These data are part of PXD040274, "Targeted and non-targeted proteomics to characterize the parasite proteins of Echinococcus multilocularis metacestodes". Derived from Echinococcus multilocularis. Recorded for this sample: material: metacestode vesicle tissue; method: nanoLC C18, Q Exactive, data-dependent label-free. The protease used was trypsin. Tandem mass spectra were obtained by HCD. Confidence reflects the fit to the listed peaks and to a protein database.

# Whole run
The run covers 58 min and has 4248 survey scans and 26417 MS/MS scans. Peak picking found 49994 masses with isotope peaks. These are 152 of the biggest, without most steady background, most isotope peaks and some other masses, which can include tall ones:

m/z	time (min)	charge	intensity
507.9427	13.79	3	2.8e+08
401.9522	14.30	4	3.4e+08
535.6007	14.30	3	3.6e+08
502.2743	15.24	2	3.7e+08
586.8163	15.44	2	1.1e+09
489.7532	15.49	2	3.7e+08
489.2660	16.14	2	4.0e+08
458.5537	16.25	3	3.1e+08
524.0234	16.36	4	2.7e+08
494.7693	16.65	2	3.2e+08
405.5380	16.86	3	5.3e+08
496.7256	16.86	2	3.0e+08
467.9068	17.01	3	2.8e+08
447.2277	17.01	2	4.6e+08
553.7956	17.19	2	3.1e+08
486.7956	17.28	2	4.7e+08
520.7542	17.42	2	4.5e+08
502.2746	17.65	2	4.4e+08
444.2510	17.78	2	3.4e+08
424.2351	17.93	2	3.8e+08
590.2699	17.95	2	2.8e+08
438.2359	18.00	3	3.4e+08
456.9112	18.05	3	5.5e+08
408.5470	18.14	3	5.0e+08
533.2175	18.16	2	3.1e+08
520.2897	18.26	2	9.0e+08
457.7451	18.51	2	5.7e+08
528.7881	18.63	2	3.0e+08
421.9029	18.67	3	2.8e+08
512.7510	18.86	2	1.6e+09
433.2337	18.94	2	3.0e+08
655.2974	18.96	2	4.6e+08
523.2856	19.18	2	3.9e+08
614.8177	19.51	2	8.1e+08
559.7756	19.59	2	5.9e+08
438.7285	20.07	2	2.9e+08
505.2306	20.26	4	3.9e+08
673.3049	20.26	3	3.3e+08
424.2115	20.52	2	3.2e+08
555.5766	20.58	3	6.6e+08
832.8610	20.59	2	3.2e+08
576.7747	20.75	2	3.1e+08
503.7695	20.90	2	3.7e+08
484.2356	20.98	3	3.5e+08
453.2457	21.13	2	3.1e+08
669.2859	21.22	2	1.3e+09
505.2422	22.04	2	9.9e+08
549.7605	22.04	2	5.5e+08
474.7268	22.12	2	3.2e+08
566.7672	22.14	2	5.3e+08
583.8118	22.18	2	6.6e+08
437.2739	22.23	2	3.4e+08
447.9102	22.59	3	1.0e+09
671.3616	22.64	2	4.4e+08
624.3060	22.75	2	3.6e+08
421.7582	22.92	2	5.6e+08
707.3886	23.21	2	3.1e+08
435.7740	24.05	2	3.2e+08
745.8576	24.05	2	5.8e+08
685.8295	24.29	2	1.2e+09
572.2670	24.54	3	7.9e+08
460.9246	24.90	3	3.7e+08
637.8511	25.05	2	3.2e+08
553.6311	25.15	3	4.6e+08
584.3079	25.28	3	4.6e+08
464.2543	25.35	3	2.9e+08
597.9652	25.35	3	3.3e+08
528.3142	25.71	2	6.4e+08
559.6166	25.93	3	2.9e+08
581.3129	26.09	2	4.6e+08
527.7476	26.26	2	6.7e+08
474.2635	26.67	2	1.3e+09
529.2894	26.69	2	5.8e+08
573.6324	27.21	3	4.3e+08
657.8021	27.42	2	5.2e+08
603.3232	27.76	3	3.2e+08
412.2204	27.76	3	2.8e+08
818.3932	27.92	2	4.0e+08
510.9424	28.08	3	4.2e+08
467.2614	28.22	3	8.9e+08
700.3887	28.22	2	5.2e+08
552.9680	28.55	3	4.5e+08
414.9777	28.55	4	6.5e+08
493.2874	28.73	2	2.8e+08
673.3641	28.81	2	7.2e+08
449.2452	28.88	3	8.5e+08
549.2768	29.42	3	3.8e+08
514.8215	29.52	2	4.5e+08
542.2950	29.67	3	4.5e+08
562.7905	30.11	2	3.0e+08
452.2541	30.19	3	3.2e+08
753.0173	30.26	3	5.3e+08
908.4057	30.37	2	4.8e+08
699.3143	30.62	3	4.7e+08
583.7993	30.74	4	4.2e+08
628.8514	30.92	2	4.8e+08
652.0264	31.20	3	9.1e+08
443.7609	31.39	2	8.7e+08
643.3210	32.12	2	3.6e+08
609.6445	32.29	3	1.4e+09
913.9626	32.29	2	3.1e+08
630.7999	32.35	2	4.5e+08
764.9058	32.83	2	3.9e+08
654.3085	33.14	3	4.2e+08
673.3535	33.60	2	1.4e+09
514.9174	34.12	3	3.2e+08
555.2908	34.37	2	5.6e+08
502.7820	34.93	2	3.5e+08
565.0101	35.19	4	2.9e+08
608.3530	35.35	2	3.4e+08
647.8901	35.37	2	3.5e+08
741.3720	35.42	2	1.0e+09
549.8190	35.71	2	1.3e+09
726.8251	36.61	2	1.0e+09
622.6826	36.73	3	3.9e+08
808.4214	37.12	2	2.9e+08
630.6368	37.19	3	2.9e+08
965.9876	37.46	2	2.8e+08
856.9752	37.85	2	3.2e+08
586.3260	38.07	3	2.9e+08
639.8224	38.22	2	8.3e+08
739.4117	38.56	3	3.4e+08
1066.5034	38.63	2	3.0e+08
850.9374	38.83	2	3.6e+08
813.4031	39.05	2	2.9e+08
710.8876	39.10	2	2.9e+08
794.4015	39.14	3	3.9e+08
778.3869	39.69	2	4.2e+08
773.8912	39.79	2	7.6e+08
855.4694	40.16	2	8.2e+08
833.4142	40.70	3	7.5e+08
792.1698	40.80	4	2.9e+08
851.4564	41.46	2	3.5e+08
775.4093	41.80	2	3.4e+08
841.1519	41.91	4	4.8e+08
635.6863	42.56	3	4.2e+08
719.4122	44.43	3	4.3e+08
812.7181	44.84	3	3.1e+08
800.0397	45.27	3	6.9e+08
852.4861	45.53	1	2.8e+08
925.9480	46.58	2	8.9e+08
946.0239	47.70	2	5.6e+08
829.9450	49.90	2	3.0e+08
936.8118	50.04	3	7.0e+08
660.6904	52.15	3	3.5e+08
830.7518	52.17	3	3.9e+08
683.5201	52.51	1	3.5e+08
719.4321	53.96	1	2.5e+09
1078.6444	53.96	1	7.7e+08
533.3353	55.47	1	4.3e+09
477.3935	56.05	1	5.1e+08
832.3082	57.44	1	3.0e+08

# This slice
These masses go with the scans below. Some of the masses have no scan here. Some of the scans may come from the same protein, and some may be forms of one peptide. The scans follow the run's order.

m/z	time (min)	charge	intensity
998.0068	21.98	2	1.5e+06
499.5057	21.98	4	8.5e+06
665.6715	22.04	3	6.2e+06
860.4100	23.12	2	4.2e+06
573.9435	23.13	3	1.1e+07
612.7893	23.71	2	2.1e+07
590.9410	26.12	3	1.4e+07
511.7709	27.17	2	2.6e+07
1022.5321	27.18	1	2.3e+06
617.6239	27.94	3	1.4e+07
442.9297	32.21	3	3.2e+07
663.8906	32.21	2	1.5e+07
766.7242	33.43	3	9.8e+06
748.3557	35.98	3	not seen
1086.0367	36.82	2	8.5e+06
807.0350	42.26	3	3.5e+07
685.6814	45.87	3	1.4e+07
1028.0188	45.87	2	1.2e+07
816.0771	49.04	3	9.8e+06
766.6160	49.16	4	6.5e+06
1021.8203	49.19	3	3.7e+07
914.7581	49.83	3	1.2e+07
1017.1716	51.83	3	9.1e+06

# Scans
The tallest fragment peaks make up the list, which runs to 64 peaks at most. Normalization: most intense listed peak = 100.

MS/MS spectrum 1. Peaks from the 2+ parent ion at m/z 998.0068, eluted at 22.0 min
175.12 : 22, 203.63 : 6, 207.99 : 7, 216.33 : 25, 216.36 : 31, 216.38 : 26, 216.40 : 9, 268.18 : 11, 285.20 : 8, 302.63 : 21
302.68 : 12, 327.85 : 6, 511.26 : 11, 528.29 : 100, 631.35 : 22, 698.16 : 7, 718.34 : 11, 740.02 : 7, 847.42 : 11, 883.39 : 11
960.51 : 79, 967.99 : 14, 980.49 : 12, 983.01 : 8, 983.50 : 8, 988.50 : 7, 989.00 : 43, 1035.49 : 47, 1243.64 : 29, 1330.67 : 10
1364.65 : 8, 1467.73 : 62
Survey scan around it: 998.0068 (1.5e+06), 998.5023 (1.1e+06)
Peak assignments: 175.12 (y1 +R); 631.35 (y6); 847.42 (y8 +SE); 960.51 (y9 +L); 1243.64 (y12 +PAD); 1330.67 (y13 +S); 1467.73 (y14 +H); 285.20 (b2 +KR); 528.29 (b4 +QD); 1035.49 (b9); 1364.65 (b12 +LSE); 718.34 (b13²⁺ +A); 268.18 (b2-NH3); 511.26 (b4-NH3); 989.00 (precursor-H2O²⁺)
Sequence: KRQDHSPADLSEALQSGR (very strong)
Source protein: Fructose-1,6-bisphosphatase isozyme 2 (EmuJ_000261600, A0A087W2S3)

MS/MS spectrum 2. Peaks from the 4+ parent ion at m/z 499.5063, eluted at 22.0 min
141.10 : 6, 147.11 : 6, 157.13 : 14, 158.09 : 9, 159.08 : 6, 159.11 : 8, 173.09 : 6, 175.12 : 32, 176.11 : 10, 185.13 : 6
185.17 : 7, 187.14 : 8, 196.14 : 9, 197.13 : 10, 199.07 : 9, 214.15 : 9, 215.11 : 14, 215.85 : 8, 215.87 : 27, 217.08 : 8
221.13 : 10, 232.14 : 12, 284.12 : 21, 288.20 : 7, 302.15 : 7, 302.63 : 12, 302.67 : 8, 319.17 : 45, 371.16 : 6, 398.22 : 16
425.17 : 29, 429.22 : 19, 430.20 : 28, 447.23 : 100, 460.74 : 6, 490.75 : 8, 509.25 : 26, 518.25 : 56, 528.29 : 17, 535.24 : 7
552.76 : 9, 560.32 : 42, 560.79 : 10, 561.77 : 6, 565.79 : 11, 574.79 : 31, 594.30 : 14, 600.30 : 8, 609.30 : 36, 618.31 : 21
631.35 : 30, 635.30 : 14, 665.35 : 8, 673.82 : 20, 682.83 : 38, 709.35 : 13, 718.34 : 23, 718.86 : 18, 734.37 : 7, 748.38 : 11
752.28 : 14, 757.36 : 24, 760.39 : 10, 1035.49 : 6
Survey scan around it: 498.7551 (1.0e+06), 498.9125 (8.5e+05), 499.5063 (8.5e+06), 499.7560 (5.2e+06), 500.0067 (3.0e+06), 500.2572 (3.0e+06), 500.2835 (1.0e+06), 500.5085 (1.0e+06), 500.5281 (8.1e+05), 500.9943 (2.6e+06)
Same neutral mass as scan 1, in a different charge state and at about the same time. Recurring here: that scan's b4, b9, b13²⁺, y1 and y6.
Peak assignments: 175.12 (y1 +R); 232.14 (y2 +G); 319.17 (y3 +S); 447.23 (y4 +Q); 560.32 (y5 +L); 631.35 (y6 +A); 760.39 (y7 +E); 734.37 (y14²⁺); 528.29 (b4); 665.35 (b5 +H); 460.74 (b8²⁺ +SPA); 1035.49 (b9 +D); 518.25 (b9²⁺); 574.79 (b10²⁺ +L); 618.31 (b11²⁺ +S); 682.83 (b12²⁺ +E); 718.34 (b13²⁺ +A); 158.09 (y1-NH3); 215.11 (y2-NH3); 302.15 (y3-NH3); 429.22 (y4-H2O); 430.20 (y4-NH3); 509.25 (b9-H2O²⁺); 565.79 (b10-H2O²⁺); 609.30 (b11-H2O²⁺); 673.82 (b12-H2O²⁺); 709.35 (b13-H2O²⁺); 157.13 (int. AL-CO); 185.13 (int. AL); 199.07 (int. SE-H2O); 217.08 (int. SE); 284.12 (int. PAD); 371.16 (int. SPAD)
Sequence: KRQDHSPADLSEALQSGR (very strong)
Source protein: Fructose-1,6-bisphosphatase isozyme 2 (EmuJ_000261600, A0A087W2S3)

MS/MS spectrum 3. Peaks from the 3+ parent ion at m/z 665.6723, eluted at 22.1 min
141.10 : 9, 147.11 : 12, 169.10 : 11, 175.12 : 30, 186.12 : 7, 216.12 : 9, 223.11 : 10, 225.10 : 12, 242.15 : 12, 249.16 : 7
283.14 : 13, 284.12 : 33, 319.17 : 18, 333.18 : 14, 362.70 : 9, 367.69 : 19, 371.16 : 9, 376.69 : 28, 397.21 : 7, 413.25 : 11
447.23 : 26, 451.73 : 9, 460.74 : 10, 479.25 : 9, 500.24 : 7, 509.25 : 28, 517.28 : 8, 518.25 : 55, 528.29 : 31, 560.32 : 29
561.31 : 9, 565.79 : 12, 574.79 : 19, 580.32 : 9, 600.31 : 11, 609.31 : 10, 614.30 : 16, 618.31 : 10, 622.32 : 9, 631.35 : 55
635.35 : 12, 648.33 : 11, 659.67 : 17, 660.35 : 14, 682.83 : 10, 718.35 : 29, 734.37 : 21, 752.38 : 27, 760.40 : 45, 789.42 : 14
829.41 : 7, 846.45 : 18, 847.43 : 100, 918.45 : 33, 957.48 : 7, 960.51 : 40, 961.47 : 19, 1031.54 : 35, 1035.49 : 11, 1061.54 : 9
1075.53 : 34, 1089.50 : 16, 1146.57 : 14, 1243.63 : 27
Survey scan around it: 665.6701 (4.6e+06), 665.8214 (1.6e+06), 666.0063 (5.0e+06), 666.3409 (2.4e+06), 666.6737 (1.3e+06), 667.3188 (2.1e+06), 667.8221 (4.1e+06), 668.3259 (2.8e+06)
The same neutral mass as scan 2, at another charge and at about the same time. Shared peaks include scan 2's b13²⁺, y1, y3, y4, y5, y6, y7 and y14²⁺.
Peak assignments: 175.12 (y1 +R); 319.17 (y3 +SG); 447.23 (y4 +Q); 560.32 (y5 +L); 631.35 (y6 +A); 760.40 (y7 +E); 847.43 (y8 +S); 960.51 (y9 +L); 1075.53 (y10 +D); 1146.57 (y11 +A); 1243.63 (y12 +P); 622.32 (y12²⁺); 734.37 (y14²⁺ +HS); 528.29 (b4); 333.18 (b5²⁺ +H); 752.38 (b6 +S); 376.69 (b6²⁺); 460.74 (b8²⁺ +PA); 1035.49 (b9 +D); 518.25 (b9²⁺); 574.79 (b10²⁺ +L); 618.31 (b11²⁺ +S); 682.83 (b12²⁺ +E); 718.35 (b13²⁺ +A); 829.41 (y8-H2O); 648.33 (b5-NH3); 367.69 (b6-H2O²⁺); 451.73 (b8-H2O²⁺); 509.25 (b9-H2O²⁺); 565.79 (b10-H2O²⁺); 609.31 (b11-H2O²⁺); 659.67 (precursor-H2O³⁺); 141.10 (int. PA-CO); 169.10 (int. PA); 225.10 (int. HS); 242.15 (int. LQ); 284.12 (int. PAD); 371.16 (int. SPAD); 397.21 (int. PADL)
Sequence: KRQDHSPADLSEALQSGR (very strong)
Source protein: Fructose-1,6-bisphosphatase isozyme 2 (EmuJ_000261600, A0A087W2S3)
Probably mixed in: NGKLEEEAATLR, charge 2, m/z 665.85; its peaks: 413.25 (b4); 789.42 (y7); 918.45 (y8); 1031.54 (y9)

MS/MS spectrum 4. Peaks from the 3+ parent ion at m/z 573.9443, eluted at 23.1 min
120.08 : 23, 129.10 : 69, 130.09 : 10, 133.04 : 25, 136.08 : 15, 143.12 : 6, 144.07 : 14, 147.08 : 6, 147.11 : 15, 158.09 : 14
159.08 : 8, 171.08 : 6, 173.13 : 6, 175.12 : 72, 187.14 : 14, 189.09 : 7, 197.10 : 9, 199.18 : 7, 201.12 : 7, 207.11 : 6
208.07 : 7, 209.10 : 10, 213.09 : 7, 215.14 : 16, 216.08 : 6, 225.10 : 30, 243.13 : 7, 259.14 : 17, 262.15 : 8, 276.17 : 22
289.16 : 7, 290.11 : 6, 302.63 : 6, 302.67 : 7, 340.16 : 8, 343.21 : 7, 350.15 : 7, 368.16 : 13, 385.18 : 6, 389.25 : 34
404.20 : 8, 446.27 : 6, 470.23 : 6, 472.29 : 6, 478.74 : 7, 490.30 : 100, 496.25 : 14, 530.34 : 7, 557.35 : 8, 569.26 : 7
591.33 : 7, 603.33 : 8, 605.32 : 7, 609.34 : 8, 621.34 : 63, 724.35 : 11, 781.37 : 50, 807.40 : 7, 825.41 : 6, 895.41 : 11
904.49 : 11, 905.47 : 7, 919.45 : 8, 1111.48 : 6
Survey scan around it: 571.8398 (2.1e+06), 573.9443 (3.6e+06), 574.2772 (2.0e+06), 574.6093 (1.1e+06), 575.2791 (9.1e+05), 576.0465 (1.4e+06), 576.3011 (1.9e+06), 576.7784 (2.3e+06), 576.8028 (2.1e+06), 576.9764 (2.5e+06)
Peak assignments: 175.12 (y1 +R); 276.17 (y2 +T); 389.25 (y3 +L); 490.30 (y4 +T); 621.34 (y5 +M); 781.37 (y6 +C(cam)); 895.41 (y7 +N); 1111.48 (y9 +DT); 144.07 (b1 +(ac)-T); 368.16 (b3 +SH); 496.25 (b4 +K); 609.34 (b5 +I); 825.41 (b7 +DT); 470.23 (b8²⁺ +N); 158.09 (y1-NH3); 259.14 (y2-NH3); 472.29 (y4-H2O); 603.33 (y5-H2O); 213.09 (b2-H2O); 350.15 (b3-H2O); 591.33 (b5-H2O); 807.40 (b7-H2O); 404.20 (b7-H2O²⁺); 340.16 (a3); 187.14 (int. TL-CO); 197.10 (int. SH-CO); 215.14 (int. TL); 225.10 (int. SH); 133.04 (imm C(cam))
Sequence: (ac)-TSHKIDTNC(cam)MTLTR (very strong)
Source protein: Fructose-1,6-bisphosphatase isozyme 2 (EmuJ_000261600, A0A087W2S3)

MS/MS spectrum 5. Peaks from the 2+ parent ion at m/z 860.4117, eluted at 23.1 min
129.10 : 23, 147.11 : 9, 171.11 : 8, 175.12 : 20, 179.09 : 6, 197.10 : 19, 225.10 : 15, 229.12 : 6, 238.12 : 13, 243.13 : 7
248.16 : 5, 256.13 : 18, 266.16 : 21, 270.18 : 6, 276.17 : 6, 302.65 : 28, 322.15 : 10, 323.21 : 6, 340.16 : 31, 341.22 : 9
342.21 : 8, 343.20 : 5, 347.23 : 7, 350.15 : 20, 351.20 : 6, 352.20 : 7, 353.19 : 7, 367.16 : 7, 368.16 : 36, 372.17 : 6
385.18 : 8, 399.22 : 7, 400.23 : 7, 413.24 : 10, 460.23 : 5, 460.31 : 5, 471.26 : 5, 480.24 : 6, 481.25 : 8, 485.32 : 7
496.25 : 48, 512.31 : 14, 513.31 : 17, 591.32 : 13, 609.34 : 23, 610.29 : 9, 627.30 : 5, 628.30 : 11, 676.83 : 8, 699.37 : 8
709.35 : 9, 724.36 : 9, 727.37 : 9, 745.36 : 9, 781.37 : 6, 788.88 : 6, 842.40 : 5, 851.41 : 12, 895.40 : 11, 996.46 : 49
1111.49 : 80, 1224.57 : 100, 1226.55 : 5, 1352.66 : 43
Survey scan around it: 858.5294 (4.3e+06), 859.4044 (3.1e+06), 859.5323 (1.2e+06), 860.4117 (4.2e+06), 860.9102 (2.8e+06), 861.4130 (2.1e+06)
The same neutral mass as scan 4, at another charge and at about the same time. Shared peaks include that scan's b3, b4, b5, y1, y2, y6, y7 and y9.
Peak assignments: 175.12 (y1 +R); 276.17 (y2 +T); 781.37 (y6); 895.40 (y7 +N); 996.46 (y8 +T); 1111.49 (y9 +D); 1224.57 (y10 +I); 1352.66 (y11 +K); 676.83 (y11²⁺); 745.36 (y12²⁺ +H); 788.88 (y13²⁺ +S); 368.16 (b3 +(ac)-TSH); 496.25 (b4 +K); 609.34 (b5 +I); 724.36 (b6 +D); 350.15 (b3-H2O); 591.32 (b5-H2O); 340.16 (a3); 851.41 (precursor-H2O²⁺); 197.10 (int. SH-CO); 225.10 (int. SH); 229.12 (int. ID); 266.16 (int. HK); 353.19 (int. SHK)
Sequence: (ac)-TSHKIDTNC(cam)MTLTR (very strong)
Source protein: Fructose-1,6-bisphosphatase isozyme 2 (EmuJ_000261600, A0A087W2S3)

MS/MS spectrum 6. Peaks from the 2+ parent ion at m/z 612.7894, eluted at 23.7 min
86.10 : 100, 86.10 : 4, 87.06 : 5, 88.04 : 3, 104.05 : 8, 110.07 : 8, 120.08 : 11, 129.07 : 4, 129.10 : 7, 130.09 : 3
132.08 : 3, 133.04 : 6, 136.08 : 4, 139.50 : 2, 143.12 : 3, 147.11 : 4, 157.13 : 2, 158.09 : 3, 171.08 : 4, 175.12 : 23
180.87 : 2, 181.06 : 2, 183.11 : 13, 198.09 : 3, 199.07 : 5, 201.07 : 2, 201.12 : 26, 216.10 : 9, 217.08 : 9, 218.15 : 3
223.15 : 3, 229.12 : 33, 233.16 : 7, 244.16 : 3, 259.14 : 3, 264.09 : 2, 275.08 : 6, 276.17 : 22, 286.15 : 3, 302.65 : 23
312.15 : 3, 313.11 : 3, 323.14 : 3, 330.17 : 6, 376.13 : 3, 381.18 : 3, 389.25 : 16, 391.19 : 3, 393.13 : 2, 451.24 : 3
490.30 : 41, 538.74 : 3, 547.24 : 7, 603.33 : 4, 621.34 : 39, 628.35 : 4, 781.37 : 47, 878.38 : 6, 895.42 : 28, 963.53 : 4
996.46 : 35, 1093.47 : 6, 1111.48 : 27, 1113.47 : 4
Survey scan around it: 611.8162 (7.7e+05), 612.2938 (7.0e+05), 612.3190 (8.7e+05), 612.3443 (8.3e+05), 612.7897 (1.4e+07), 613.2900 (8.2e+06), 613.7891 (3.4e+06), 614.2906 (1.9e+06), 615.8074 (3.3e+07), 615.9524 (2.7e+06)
Against scan 5, the neutral mass is about 495.24 Da lighter. The peaks in common include that scan's y1, y2, y6, y7, y8 and y9. Moved by the same mass: scan 5's b6 to 229.12 (b2 here).
Peak assignments: 175.12 (y1 +R); 276.17 (y2 +T); 389.25 (y3 +L); 490.30 (y4 +T); 621.34 (y5 +M); 781.37 (y6 +C(cam)); 391.19 (y6²⁺); 895.42 (y7 +N); 996.46 (y8 +T); 1111.48 (y9 +D); 229.12 (b2 +ID); 330.17 (b3 +T); 158.09 (y1-NH3); 259.14 (y2-NH3); 603.33 (y5-H2O); 878.38 (y7-NH3); 1093.47 (y9-H2O); 547.24 (y9-H2O²⁺); 312.15 (b3-H2O); 201.12 (a2); 198.09 (int. TN-H2O); 199.07 (int. DT-H2O); 216.10 (int. TN); 217.08 (int. DT); 275.08 (int. NC(cam)); 376.13 (int. TNC(cam)); 86.10 (imm L/I); 87.06 (imm N); 88.04 (imm D); 104.05 (imm M); 133.04 (imm C(cam))
Sequence: IDTNC(cam)MTLTR (very strong)
Source protein: Fructose-1,6-bisphosphatase isozyme 2 (EmuJ_000261600, A0A087W2S3)

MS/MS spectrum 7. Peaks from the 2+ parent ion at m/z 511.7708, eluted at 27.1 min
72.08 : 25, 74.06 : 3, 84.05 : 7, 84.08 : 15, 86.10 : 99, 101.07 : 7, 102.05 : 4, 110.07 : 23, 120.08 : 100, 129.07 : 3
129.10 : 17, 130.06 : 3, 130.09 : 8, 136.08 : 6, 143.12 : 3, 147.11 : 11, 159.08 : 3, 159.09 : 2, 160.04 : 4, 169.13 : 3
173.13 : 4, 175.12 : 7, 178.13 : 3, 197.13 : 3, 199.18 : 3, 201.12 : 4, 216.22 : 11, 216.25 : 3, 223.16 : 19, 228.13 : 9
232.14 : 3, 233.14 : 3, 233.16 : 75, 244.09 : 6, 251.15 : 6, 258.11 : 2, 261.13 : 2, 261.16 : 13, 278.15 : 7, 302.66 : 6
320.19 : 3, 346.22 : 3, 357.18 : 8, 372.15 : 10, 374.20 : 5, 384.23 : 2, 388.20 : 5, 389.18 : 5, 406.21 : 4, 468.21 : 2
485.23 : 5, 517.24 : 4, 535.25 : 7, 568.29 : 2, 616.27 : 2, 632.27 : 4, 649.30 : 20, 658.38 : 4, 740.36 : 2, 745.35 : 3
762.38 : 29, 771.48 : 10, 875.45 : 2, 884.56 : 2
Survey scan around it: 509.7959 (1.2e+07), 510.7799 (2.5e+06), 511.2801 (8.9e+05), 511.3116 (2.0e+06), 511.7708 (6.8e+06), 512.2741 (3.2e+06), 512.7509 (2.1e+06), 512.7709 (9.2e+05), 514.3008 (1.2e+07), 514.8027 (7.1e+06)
Peak assignments: 147.11 (y1 +K); 278.15 (y2 +M); 406.21 (y3 +Q); 535.25 (y4 +E); 649.30 (y5 +N); 762.38 (y6 +I); 261.16 (b2 +FI); 129.10 (y1-H2O); 130.09 (y1-NH3); 388.20 (y3-H2O); 389.18 (y3-NH3); 517.24 (y4-H2O); 632.27 (y5-NH3); 745.35 (y6-NH3); 233.16 (a2); 228.13 (int. IN); 244.09 (int. NE); 258.11 (int. EQ); 357.18 (int. INE); 372.15 (int. NEQ); 485.23 (int. INEQ); 84.05 (imm E-H2O); 84.08 (imm K-NH3); 86.10 (imm L/I); 101.07 (imm Q); 102.05 (imm E); 120.08 (imm F)
Sequence: FIINEQMK (very strong)
Source protein: Fructose-1,6-bisphosphatase isozyme 2 (EmuJ_000261600, A0A087W2S3)

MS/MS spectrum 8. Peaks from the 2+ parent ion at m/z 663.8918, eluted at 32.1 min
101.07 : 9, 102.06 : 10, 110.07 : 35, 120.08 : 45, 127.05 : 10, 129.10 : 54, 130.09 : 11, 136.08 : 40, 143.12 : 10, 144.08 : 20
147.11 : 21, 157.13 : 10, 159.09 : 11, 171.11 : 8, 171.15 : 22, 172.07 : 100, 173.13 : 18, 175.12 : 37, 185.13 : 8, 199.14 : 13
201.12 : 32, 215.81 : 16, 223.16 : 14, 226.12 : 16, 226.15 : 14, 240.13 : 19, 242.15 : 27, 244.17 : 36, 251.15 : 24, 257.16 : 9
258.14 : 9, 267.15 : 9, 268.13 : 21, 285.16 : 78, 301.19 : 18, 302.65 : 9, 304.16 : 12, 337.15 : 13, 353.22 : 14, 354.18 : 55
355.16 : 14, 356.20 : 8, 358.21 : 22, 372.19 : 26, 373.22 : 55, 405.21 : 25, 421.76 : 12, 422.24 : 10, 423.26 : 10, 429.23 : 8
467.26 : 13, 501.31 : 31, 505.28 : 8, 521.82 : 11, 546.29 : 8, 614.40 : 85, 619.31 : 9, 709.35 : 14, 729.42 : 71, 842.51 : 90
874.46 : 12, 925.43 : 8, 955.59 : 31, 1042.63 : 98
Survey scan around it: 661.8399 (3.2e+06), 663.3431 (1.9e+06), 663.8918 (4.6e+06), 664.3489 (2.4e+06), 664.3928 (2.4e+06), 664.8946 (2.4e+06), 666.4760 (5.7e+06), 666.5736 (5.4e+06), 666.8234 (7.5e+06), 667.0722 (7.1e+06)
Peak assignments: 175.12 (y1 +R); 373.22 (y3 +PT); 501.31 (y4 +K); 614.40 (y5 +I); 729.42 (y6 +D); 842.51 (y7 +L); 421.76 (y7²⁺); 955.59 (y8 +I); 1042.63 (y9 +S); 521.82 (y9²⁺); 172.07 (b2 +NG); 285.16 (b3 +L); 372.19 (b4 +S); 356.20 (y3-NH3); 267.15 (b3-H2O); 268.13 (b3-NH3); 354.18 (b4-H2O); 355.16 (b4-NH3); 467.26 (b5-H2O); 144.08 (a2); 257.16 (a3); 143.12 (int. GL-CO); 171.11 (int. GL); 173.13 (int. LS-CO); 201.12 (int. LS); 226.15 (int. KP); 240.13 (int. GLS-H2O); 258.14 (int. GLS); 429.23 (int. SILD)
Sequence: NGLSILDIKPTR (very strong)
Source protein: Fructose-1,6-bisphosphatase isozyme 2 (EmuJ_000261600, A0A087W2S3)

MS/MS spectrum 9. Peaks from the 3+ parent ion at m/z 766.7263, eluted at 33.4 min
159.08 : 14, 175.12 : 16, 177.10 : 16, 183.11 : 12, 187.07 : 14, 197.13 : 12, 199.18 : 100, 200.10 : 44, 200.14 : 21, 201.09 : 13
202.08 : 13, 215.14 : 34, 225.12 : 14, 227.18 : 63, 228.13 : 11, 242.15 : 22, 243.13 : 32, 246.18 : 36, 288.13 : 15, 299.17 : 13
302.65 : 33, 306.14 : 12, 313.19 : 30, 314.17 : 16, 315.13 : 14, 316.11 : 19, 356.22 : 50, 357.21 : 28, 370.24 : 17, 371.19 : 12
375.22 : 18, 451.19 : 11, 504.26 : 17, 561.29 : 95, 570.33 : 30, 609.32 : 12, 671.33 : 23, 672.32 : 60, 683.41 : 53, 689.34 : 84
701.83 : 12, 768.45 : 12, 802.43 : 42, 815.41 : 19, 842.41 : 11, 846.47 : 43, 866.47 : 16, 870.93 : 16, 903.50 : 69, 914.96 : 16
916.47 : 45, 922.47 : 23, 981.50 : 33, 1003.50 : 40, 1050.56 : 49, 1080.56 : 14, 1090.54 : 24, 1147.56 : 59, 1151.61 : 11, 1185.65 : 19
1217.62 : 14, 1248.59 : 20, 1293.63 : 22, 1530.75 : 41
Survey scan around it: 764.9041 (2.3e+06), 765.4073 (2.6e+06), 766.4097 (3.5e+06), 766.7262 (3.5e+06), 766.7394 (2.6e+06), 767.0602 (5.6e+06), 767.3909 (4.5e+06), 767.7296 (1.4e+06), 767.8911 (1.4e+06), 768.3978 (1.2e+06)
Peak assignments: 246.18 (y2 +VK); 375.22 (y3 +E); 504.26 (y4 +E); 561.29 (y5 +G); 689.34 (y6 +Q); 802.43 (y7 +I); 916.47 (y8 +N); 1003.50 (y9 +S); 1090.54 (y10 +S); 1147.56 (y11 +G); 1248.59 (y12 +T); 200.14 (b2 +KA); 370.24 (b4 +GI); 570.33 (b6 +AE); 683.41 (b7 +L); 846.47 (b8 +Y); 903.50 (b9 +G); 1050.56 (b10 +F); 1151.61 (b11 +T); 357.21 (y3-H2O); 671.33 (y6-H2O); 672.32 (y6-NH3); 183.11 (b2-NH3); 159.08 (int. TG); 187.07 (int. GE); 201.09 (int. AE); 202.08 (int. SN); 215.14 (int. EL-CO); 225.12 (int. EL-H2O); 228.13 (int. NI); 242.15 (int. IQ); 243.13 (int. EL); 288.13 (int. GFT-H2O); 299.17 (int. IQG); 306.14 (int. GFT); 313.19 (int. AGIA); 314.17 (int. IAE); 315.13 (int. QGE); 316.11 (int. GEE); 371.19 (int. GIAE)
Sequence: KAGIAELYGFTGSSNIQGEEVK (very strong)
Source protein: Fructose-1,6-bisphosphatase isozyme 2 (EmuJ_000261600, A0A087W2S3)
Probably mixed in: LLEIAQVPSEHVDEFTSVRK, charge 3, m/z 766.41; its peaks: 227.18 (b2); 356.22 (b3); 866.47 (y7); 981.50 (y8); 1080.56 (y9); 1217.62 (y10); 1530.75 (y13)

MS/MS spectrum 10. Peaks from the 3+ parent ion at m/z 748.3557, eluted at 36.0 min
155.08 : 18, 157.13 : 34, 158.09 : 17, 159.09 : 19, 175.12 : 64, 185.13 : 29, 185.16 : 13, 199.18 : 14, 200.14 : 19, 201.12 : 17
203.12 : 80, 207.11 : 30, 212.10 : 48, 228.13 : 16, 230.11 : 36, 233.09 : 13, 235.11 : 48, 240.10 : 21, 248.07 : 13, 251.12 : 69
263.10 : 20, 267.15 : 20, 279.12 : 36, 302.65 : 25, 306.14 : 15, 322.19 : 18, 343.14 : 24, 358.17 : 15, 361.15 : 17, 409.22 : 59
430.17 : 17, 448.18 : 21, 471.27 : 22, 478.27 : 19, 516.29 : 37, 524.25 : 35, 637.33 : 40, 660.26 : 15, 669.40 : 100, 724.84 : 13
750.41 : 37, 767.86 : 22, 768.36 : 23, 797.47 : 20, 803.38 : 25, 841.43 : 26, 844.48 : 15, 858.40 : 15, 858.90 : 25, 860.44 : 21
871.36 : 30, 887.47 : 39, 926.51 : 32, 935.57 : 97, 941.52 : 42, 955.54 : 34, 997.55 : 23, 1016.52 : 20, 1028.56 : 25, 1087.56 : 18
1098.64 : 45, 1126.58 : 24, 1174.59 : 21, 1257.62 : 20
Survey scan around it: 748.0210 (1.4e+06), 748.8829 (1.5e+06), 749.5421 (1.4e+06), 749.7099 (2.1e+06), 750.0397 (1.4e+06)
Peak assignments: none
Sequence: none found

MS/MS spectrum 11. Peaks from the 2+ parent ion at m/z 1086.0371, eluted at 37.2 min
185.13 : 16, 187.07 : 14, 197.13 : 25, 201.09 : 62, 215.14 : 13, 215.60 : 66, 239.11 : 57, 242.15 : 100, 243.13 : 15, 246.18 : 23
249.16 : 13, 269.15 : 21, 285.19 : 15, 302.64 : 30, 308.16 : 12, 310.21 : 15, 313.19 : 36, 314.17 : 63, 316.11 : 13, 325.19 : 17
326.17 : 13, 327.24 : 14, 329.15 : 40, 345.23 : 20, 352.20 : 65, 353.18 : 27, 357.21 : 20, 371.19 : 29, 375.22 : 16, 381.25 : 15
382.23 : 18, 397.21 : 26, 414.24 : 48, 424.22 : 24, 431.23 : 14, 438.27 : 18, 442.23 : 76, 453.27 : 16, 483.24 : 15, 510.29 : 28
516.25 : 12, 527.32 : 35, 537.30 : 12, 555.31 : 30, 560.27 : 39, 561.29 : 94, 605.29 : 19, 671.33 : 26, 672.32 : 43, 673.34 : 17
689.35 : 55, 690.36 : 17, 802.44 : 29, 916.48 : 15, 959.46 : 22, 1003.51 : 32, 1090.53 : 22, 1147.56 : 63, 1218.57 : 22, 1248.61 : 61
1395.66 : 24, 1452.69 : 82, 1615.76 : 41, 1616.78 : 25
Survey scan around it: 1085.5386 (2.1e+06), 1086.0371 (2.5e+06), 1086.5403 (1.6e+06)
Peak assignments: 246.18 (y2 +VK); 375.22 (y3 +E); 561.29 (y5 +GE); 689.35 (y6 +Q); 916.48 (y8 +NI); 1003.51 (y9 +S); 1090.53 (y10 +S); 1147.56 (y11 +G); 1248.61 (y12 +T); 1395.66 (y13 +F); 1452.69 (y14 +G); 1615.76 (y15 +Y); 242.15 (b3 +AGI); 313.19 (b4 +A); 442.23 (b5 +E); 555.31 (b6 +L); 357.21 (y3-H2O); 671.33 (y6-H2O); 672.32 (y6-NH3); 424.22 (b5-H2O); 537.30 (b6-H2O); 285.19 (a4); 414.24 (a5); 527.32 (a6); 185.13 (int. IA); 187.07 (int. GE); 201.09 (int. AE); 215.14 (int. EL-CO); 243.13 (int. EL); 314.17 (int. IAE); 316.11 (int. GEE); 371.19 (int. GIAE)
Sequence: AGIAELYGFTGSSNIQGEEVK isolated at M+1 (very strong)
Source protein: Fructose-1,6-bisphosphatase isozyme 2 (EmuJ_000261600, A0A087W2S3)

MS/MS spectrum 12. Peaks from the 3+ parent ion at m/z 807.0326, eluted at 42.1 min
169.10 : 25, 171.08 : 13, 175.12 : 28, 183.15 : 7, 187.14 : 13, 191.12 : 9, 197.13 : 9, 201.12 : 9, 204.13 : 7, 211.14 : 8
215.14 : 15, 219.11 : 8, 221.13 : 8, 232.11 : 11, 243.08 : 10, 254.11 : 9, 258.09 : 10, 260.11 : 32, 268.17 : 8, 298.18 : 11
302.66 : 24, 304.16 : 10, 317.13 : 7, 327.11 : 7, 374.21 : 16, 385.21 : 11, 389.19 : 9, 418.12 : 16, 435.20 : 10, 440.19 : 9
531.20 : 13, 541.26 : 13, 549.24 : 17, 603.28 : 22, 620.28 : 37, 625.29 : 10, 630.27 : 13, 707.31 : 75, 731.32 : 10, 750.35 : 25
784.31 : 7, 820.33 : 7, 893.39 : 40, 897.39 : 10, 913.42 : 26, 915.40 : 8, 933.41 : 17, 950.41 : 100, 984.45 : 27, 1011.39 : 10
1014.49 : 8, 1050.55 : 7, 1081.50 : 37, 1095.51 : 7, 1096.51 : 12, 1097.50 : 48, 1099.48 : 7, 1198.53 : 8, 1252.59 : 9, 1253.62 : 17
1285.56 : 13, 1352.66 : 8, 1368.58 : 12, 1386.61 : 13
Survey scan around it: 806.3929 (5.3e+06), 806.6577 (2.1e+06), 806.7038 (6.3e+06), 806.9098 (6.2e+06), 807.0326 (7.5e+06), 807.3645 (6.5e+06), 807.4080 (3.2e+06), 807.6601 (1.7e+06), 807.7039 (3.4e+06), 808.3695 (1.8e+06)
Peak assignments: none
Sequence: not identified
A peptide near this m/z would explain some peaks: MKEIAEAYLGTEVTHAVVTVPAYFNDAQR, charge 4, m/z 806.66; its peaks: 175.12 (y1); 374.21 (y3); 389.19 (b3); 603.28 (y5); 750.35 (y6); 913.42 (y7); 984.45 (y8); 1081.50 (y9)

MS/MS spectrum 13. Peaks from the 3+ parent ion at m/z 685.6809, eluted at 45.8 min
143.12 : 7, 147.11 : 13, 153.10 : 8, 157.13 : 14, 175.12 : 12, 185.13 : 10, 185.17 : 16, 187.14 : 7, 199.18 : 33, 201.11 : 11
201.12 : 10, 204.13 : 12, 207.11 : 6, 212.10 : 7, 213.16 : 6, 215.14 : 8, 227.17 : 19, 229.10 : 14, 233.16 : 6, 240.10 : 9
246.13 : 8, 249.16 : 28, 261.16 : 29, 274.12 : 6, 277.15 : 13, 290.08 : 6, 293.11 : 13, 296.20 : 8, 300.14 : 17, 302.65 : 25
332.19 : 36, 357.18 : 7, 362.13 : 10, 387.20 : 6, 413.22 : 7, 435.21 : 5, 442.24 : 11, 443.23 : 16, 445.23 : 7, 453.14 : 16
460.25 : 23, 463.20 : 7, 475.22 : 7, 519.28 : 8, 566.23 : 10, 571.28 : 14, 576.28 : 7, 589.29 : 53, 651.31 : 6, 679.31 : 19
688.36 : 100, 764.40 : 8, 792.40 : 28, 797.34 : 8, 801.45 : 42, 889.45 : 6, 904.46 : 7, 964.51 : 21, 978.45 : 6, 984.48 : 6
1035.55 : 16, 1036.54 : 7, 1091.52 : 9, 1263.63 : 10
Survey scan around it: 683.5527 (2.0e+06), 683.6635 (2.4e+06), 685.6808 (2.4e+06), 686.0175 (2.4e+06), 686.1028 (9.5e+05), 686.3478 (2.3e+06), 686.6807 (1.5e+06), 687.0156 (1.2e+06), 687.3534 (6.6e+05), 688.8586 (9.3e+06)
Peak assignments: 147.11 (y1 +K); 204.13 (y2 +G); 261.16 (y3 +G); 332.19 (y4 +A); 460.25 (y5 +Q); 589.29 (y6 +E); 688.36 (y7 +V); 801.45 (y8 +I); 964.51 (y9 +Y); 1035.55 (y10 +A); 1263.63 (y12 +PM); 227.17 (b2 +LL); 519.28 (b4 +YE); 679.31 (b5 +C(cam)); 792.40 (b6 +I); 889.45 (b7 +P); 1091.52 (b9 +MA); 443.23 (y5-NH3); 571.28 (y6-H2O); 199.18 (a2); 651.31 (a5); 764.40 (a6); 185.17 (int. IV-CO); 213.16 (int. IV); 246.13 (int. C(cam)I-CO); 249.16 (int. LY-CO); 274.12 (int. C(cam)I); 277.15 (int. LY); 290.08 (int. EC(cam)); 293.11 (int. YE); 300.14 (int. PMA); 357.18 (int. VEQ); 413.22 (int. IPMA); 453.14 (int. YEC(cam)); 463.20 (int. PMAY); 566.23 (int. LYEC(cam)); 576.28 (int. PMAYI)
Sequence: LLYEC(cam)IPMAYIVEQAGGK (very strong)
Source protein: Fructose-1,6-bisphosphatase isozyme 2 (EmuJ_000261600, A0A087W2S3)

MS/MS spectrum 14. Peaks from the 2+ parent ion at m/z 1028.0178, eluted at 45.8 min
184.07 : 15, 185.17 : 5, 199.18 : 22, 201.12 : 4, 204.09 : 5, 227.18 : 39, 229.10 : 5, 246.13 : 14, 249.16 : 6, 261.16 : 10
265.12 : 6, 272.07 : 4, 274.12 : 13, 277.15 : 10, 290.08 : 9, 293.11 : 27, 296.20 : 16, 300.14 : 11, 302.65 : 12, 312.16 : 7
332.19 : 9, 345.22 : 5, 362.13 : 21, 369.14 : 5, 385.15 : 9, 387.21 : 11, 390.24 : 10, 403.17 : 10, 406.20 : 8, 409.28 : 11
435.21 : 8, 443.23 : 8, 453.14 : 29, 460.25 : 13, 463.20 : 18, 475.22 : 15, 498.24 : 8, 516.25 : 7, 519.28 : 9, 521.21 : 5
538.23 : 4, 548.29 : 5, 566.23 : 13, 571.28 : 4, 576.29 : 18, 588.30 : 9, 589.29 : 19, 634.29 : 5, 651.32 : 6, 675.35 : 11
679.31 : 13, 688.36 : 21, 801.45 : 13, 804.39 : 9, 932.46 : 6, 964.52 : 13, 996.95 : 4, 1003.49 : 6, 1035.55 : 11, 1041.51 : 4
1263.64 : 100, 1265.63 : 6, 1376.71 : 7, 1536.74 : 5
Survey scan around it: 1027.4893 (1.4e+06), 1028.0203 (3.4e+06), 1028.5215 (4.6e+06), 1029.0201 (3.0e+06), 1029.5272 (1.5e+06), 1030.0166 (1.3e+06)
The same neutral mass as scan 13, at another charge and at about the same time. Recurring here: that scan's y4, y5, y6, y7, y8, y9, y10 and y12.
Peak assignments: 261.16 (y3 +GGK); 332.19 (y4 +A); 460.25 (y5 +Q); 589.29 (y6 +E); 688.36 (y7 +V); 801.45 (y8 +I); 964.52 (y9 +Y); 1035.55 (y10 +A); 1263.64 (y12 +PM); 1376.71 (y13 +I); 1536.74 (y14 +C(cam)); 227.18 (b2 +LL); 390.24 (b3 +Y); 519.28 (b4 +E); 679.31 (b5 +C(cam)); 443.23 (y5-NH3); 571.28 (y6-H2O); 199.18 (a2); 651.32 (a5); 229.10 (int. PM); 246.13 (int. C(cam)I-CO); 249.16 (int. LY-CO); 265.12 (int. YE-CO); 272.07 (int. EC(cam)-H2O); 274.12 (int. C(cam)I); 277.15 (int. LY); 290.08 (int. EC(cam)); 293.11 (int. YE); 300.14 (int. PMA); 385.15 (int. EC(cam)I-H2O); 403.17 (int. EC(cam)I); 406.20 (int. LYE); 453.14 (int. YEC(cam)); 463.20 (int. PMAY); 566.23 (int. LYEC(cam)); 576.29 (int. PMAYI); 675.35 (int. PMAYIV)
Sequence: LLYEC(cam)IPMAYIVEQAGGK (very strong)
Source protein: Fructose-1,6-bisphosphatase isozyme 2 (EmuJ_000261600, A0A087W2S3)

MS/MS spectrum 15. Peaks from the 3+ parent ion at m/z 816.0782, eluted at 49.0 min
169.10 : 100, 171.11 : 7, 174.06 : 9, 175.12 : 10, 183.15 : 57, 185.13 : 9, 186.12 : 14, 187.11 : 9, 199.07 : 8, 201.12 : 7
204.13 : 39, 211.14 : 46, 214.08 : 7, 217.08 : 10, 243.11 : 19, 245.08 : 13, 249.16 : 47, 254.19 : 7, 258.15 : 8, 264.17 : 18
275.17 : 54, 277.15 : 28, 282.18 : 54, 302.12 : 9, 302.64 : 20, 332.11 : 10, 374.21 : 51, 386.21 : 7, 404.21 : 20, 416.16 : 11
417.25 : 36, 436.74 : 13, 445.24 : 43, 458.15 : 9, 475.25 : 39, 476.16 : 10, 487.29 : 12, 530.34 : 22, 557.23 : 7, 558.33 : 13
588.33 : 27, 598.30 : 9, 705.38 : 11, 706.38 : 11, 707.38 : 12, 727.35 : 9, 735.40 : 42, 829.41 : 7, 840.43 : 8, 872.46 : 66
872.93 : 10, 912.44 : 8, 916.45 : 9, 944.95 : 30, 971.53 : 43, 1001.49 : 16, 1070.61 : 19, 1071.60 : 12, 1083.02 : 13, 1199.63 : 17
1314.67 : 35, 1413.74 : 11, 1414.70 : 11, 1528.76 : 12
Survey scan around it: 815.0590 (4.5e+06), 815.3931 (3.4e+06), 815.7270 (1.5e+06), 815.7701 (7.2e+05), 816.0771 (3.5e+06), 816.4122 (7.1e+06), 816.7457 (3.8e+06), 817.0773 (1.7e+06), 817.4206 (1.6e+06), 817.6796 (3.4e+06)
Peak assignments: 204.13 (y2 +GK); 275.17 (y3 +A); 404.21 (y4 +E); 475.25 (y5 +A); 588.33 (y6 +L); 735.40 (y7 +F); 872.46 (y8 +H); 436.74 (y8²⁺); 971.53 (y9 +V); 1070.61 (y10 +V); 1199.63 (y11 +E); 1314.67 (y12 +D); 1413.74 (y13 +V); 707.38 (y13²⁺); 1528.76 (y14 +D); 829.41 (y15²⁺ +E); 872.93 (y16²⁺ +S); 916.45 (y17²⁺ +S); 944.95 (y18²⁺ +G); 1001.49 (y19²⁺ +L); 1083.02 (y20²⁺ +Y); 169.10 (b2 +AP); 282.18 (b3 +I); 445.24 (b4 +Y); 558.33 (b5 +L); 186.12 (y2-H2O); 187.11 (y2-NH3); 258.15 (y3-NH3); 386.21 (y4-H2O); 264.17 (b3-H2O); 254.19 (a3); 417.25 (a4); 530.34 (a5); 171.11 (int. LG); 183.15 (int. PI-CO); 185.13 (int. LA); 199.07 (int. SE-H2O); 211.14 (int. PI); 217.08 (int. SE); 245.08 (int. ED); 249.16 (int. IY-CO); 277.15 (int. IY); 332.11 (int. SED); 374.21 (int. PIY); 487.29 (int. PIYL)
Sequence: APIYLGSSEDVDEVVHFLAEAGK (very strong)
Source protein: Fructose-1,6-bisphosphatase isozyme 2 (EmuJ_000261600, A0A087W2S3)

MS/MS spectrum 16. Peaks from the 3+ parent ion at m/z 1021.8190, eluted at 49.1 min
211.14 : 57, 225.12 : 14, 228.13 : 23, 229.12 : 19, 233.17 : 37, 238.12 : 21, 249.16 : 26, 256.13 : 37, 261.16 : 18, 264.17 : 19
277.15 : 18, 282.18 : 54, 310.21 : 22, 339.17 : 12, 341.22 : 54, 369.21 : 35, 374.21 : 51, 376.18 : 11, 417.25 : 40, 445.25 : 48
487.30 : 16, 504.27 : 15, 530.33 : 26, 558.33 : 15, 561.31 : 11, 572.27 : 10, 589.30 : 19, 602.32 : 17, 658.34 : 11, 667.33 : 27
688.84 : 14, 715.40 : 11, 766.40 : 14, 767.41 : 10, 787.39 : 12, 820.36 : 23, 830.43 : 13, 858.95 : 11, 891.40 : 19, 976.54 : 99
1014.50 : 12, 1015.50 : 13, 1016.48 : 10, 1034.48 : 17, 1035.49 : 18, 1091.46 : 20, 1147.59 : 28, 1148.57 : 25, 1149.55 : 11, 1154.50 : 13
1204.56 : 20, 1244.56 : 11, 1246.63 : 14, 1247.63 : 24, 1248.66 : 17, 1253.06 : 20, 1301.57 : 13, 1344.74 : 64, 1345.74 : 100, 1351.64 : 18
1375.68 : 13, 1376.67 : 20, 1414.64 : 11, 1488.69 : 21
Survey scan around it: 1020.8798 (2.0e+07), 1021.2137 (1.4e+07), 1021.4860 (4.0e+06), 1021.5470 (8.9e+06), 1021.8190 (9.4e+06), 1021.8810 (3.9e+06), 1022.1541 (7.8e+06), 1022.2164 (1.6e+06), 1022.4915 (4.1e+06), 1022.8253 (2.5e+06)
Peak assignments: 820.36 (y8); 891.40 (y9 +A); 1204.56 (y12 +LAE); 1351.64 (y13 +F); 1488.69 (y14 +H); 1253.06 (y24²⁺); 282.18 (b3 +API); 445.25 (b4 +Y); 558.33 (b5 +L); 264.17 (b3-H2O); 417.25 (a4); 530.33 (a5)
Sequence: APIYLGSSEDVDEVVHFLAEAGKGDNC(cam)VA isolated at M+1 (strong)
Source protein: Fructose-1,6-bisphosphatase isozyme 2 (EmuJ_000261600, A0A087W2S3)

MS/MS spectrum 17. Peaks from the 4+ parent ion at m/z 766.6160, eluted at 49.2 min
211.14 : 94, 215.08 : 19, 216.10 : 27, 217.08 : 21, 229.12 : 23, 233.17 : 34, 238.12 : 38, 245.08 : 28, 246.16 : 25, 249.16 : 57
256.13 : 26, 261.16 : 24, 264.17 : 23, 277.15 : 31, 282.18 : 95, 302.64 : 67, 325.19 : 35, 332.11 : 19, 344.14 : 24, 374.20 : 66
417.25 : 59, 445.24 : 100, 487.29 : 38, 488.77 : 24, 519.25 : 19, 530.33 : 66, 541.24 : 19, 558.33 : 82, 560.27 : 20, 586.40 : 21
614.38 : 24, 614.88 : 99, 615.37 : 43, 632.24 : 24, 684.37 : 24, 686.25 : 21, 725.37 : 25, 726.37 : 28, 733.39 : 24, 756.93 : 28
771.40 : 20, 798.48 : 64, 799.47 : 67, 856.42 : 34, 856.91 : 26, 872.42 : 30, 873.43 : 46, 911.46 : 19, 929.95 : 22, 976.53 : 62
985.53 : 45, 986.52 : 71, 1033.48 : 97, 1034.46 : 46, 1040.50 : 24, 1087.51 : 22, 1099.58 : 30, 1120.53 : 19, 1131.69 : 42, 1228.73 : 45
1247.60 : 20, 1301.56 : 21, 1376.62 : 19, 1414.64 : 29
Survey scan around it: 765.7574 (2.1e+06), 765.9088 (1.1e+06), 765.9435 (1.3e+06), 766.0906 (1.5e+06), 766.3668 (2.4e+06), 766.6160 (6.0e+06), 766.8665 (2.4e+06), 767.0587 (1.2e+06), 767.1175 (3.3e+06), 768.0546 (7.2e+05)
Peak assignments: 282.18 (b3 +API); 445.24 (b4 +Y); 558.33 (b5 +L); 1033.48 (b10); 1376.62 (b13 +VDE); 856.42 (b16²⁺ +VVH); 929.95 (b17²⁺ +F); 264.17 (b3-H2O); 684.37 (b7-H2O); 771.40 (b8-H2O); 417.25 (a4); 530.33 (a5); 332.11 (int. SED); 344.14 (int. EDV); 487.29 (int. PIYL)
Sequence: APIYLGSSEDVDEVVHFLAEAGKGDNC(cam)VA isolated at M+1 (strong)
Source protein: Fructose-1,6-bisphosphatase isozyme 2 (EmuJ_000261600, A0A087W2S3)

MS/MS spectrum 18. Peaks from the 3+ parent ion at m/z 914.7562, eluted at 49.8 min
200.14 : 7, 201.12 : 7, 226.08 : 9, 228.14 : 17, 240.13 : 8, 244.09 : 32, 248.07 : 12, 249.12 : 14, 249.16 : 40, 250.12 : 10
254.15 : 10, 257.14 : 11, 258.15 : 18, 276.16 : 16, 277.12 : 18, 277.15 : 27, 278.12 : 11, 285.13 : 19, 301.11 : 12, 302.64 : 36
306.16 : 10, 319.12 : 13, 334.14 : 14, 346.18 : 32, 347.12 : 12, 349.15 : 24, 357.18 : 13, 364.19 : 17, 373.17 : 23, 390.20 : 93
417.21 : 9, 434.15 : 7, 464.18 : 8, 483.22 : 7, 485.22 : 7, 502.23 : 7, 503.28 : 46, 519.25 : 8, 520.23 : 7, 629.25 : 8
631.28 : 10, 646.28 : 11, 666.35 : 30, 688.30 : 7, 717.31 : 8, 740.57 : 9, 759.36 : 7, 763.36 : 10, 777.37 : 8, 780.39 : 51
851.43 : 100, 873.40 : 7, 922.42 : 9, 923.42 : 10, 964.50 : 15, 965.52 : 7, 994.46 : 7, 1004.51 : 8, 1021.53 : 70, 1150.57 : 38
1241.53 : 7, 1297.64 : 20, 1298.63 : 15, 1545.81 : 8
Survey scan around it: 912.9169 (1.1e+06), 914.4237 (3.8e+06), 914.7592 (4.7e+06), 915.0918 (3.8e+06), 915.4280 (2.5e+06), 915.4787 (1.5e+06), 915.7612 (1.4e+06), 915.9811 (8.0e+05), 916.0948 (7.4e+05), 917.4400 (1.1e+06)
Peak assignments: 276.16 (y2 +EK); 390.20 (y3 +N); 503.28 (y4 +I); 666.35 (y5 +Y); 780.39 (y6 +N); 851.43 (y7 +A); 964.50 (y8 +I); 1021.53 (y9 +G); 1150.57 (y10 +E); 1297.64 (y11 +F); 277.15 (b2 +IY); 364.19 (b3 +S); 777.37 (b7); 258.15 (y2-H2O); 373.17 (y3-NH3); 763.36 (y6-NH3); 417.21 (y7-H2O²⁺); 1004.51 (y9-NH3); 346.18 (b3-H2O); 759.36 (b7-H2O); 922.42 (b8-H2O); 923.42 (b8-NH3); 249.16 (a2); 200.14 (int. IN-CO); 201.12 (int. SI); 226.08 (int. NE-H2O); 228.14 (int. IN); 244.09 (int. NE); 248.07 (int. SC(cam)); 249.12 (int. FE-CO); 250.12 (int. NY-CO); 277.12 (int. FE); 278.12 (int. NY); 301.11 (int. NEG); 319.12 (int. C(cam)W-CO); 334.14 (int. FEG); 347.12 (int. C(cam)W); 349.15 (int. ANY); 357.18 (int. INE); 434.15 (int. SC(cam)W); 464.18 (int. NEGY)
Sequence: IYSINEGYASC(cam)WFEGIANYINEK isolated at M+1 (very strong)
Source protein: Fructose-1,6-bisphosphatase isozyme 2 (EmuJ_000261600, A0A087W2S3)

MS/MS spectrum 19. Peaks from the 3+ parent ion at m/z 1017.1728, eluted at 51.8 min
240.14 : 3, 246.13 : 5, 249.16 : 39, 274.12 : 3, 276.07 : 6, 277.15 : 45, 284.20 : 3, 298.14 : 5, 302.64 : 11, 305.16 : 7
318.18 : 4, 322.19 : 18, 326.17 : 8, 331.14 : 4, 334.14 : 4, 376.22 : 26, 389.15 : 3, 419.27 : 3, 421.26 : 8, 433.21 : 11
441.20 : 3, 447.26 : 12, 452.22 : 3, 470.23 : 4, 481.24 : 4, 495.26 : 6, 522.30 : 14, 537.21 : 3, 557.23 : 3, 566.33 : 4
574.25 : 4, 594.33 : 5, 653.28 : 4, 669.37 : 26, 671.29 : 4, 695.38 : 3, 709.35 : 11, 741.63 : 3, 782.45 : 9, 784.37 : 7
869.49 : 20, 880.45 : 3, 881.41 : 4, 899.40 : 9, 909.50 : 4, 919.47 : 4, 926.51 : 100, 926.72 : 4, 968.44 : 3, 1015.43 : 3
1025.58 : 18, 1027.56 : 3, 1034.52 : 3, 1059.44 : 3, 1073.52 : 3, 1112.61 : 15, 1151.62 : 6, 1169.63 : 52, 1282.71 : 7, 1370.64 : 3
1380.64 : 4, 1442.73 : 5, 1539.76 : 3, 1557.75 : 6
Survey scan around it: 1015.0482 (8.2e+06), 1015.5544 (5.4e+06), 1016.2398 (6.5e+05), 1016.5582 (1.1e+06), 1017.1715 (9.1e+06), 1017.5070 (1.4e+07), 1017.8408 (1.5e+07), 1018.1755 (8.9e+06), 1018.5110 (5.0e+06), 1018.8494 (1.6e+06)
Peak assignments: 322.19 (y2 +FR); 421.26 (y3 +V); 522.30 (y4 +T); 669.37 (y5 +F); 782.45 (y6 +I); 869.49 (y7 +S); 926.51 (y8 +G); 1025.58 (y9 +V); 1112.61 (y10 +S); 1169.63 (y11 +G); 1282.71 (y12 +L); 1442.73 (y13 +C(cam)); 277.15 (b2 +YI); 376.22 (b3 +V); 447.26 (b4 +A); 594.33 (b5 +F); 709.35 (b6 +D); 1034.52 (b9 +PLD); 305.16 (y2-NH3); 1151.62 (y11-H2O); 1539.76 (y14-H2O); 1073.52 (b10-H2O); 249.16 (a2); 419.27 (a4); 566.33 (a5); 246.13 (int. C(cam)L-CO); 274.12 (int. C(cam)L); 276.07 (int. DC(cam)); 284.20 (int. IVA); 318.18 (int. VAF); 326.17 (int. DPL); 331.14 (int. C(cam)LG); 334.14 (int. AFD); 389.15 (int. IDC(cam)); 433.21 (int. VAFD); 441.20 (int. DPLD); 495.26 (int. FTVF)
Sequence: YIVAFDPLDGSSNIDC(cam)LGSVGSIFTVFR (very strong)
Source protein: Fructose-1,6-bisphosphatase isozyme 2 (EmuJ_000261600, A0A087W2S3)

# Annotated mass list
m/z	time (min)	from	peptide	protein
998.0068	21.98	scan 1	KRQDHSPADLSEALQSGR	Fructose-1,6-bisphosphatase isozyme 2 (A0A087W2S3)
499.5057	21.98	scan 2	KRQDHSPADLSEALQSGR	Fructose-1,6-bisphosphatase isozyme 2 (A0A087W2S3)
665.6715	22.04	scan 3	KRQDHSPADLSEALQSGR	Fructose-1,6-bisphosphatase isozyme 2 (A0A087W2S3)
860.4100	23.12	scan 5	(ac)-TSHKIDTNC(cam)MTLTR	Fructose-1,6-bisphosphatase isozyme 2 (A0A087W2S3)
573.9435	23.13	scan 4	(ac)-TSHKIDTNC(cam)MTLTR	Fructose-1,6-bisphosphatase isozyme 2 (A0A087W2S3)
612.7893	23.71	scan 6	IDTNC(cam)MTLTR	Fructose-1,6-bisphosphatase isozyme 2 (A0A087W2S3)
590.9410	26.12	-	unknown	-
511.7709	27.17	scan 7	FIINEQMK	Fructose-1,6-bisphosphatase isozyme 2 (A0A087W2S3)
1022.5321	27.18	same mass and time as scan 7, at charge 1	FIINEQMK	Fructose-1,6-bisphosphatase isozyme 2 (A0A087W2S3)
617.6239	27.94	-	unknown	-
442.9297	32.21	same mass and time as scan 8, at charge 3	NGLSILDIKPTR	Fructose-1,6-bisphosphatase isozyme 2 (A0A087W2S3)
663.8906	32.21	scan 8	NGLSILDIKPTR	Fructose-1,6-bisphosphatase isozyme 2 (A0A087W2S3)
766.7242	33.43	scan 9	KAGIAELYGFTGSSNIQGEEVK	Fructose-1,6-bisphosphatase isozyme 2 (A0A087W2S3)
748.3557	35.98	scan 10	unknown	-
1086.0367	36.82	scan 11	AGIAELYGFTGSSNIQGEEVK isolated at M+1	Fructose-1,6-bisphosphatase isozyme 2 (A0A087W2S3)
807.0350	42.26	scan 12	unknown	-
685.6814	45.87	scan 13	LLYEC(cam)IPMAYIVEQAGGK	Fructose-1,6-bisphosphatase isozyme 2 (A0A087W2S3)
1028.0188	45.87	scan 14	LLYEC(cam)IPMAYIVEQAGGK	Fructose-1,6-bisphosphatase isozyme 2 (A0A087W2S3)
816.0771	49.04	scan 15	APIYLGSSEDVDEVVHFLAEAGK	Fructose-1,6-bisphosphatase isozyme 2 (A0A087W2S3)
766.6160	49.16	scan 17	APIYLGSSEDVDEVVHFLAEAGKGDNC(cam)VA isolated at M+1	Fructose-1,6-bisphosphatase isozyme 2 (A0A087W2S3)
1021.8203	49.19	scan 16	APIYLGSSEDVDEVVHFLAEAGKGDNC(cam)VA isolated at M+1	Fructose-1,6-bisphosphatase isozyme 2 (A0A087W2S3)
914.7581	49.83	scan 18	IYSINEGYASC(cam)WFEGIANYINEK isolated at M+1	Fructose-1,6-bisphosphatase isozyme 2 (A0A087W2S3)
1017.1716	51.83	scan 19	YIVAFDPLDGSSNIDC(cam)LGSVGSIFTVFR	Fructose-1,6-bisphosphatase isozyme 2 (A0A087W2S3)

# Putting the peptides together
- Scans 1, 2, 3, 4, 5, 6, 7, 8, 9, 11, 13, 14, 15, 16, 17, 18 and 19: 12 peptides of Fructose-1,6-bisphosphatase isozyme 2 (EmuJ_000261600, A0A087W2S3). These scans cover residues 23-44, 72-93, 135-162, 164-181, 232-254, 300-317, 322-333 and 338-366 of its 366 residues.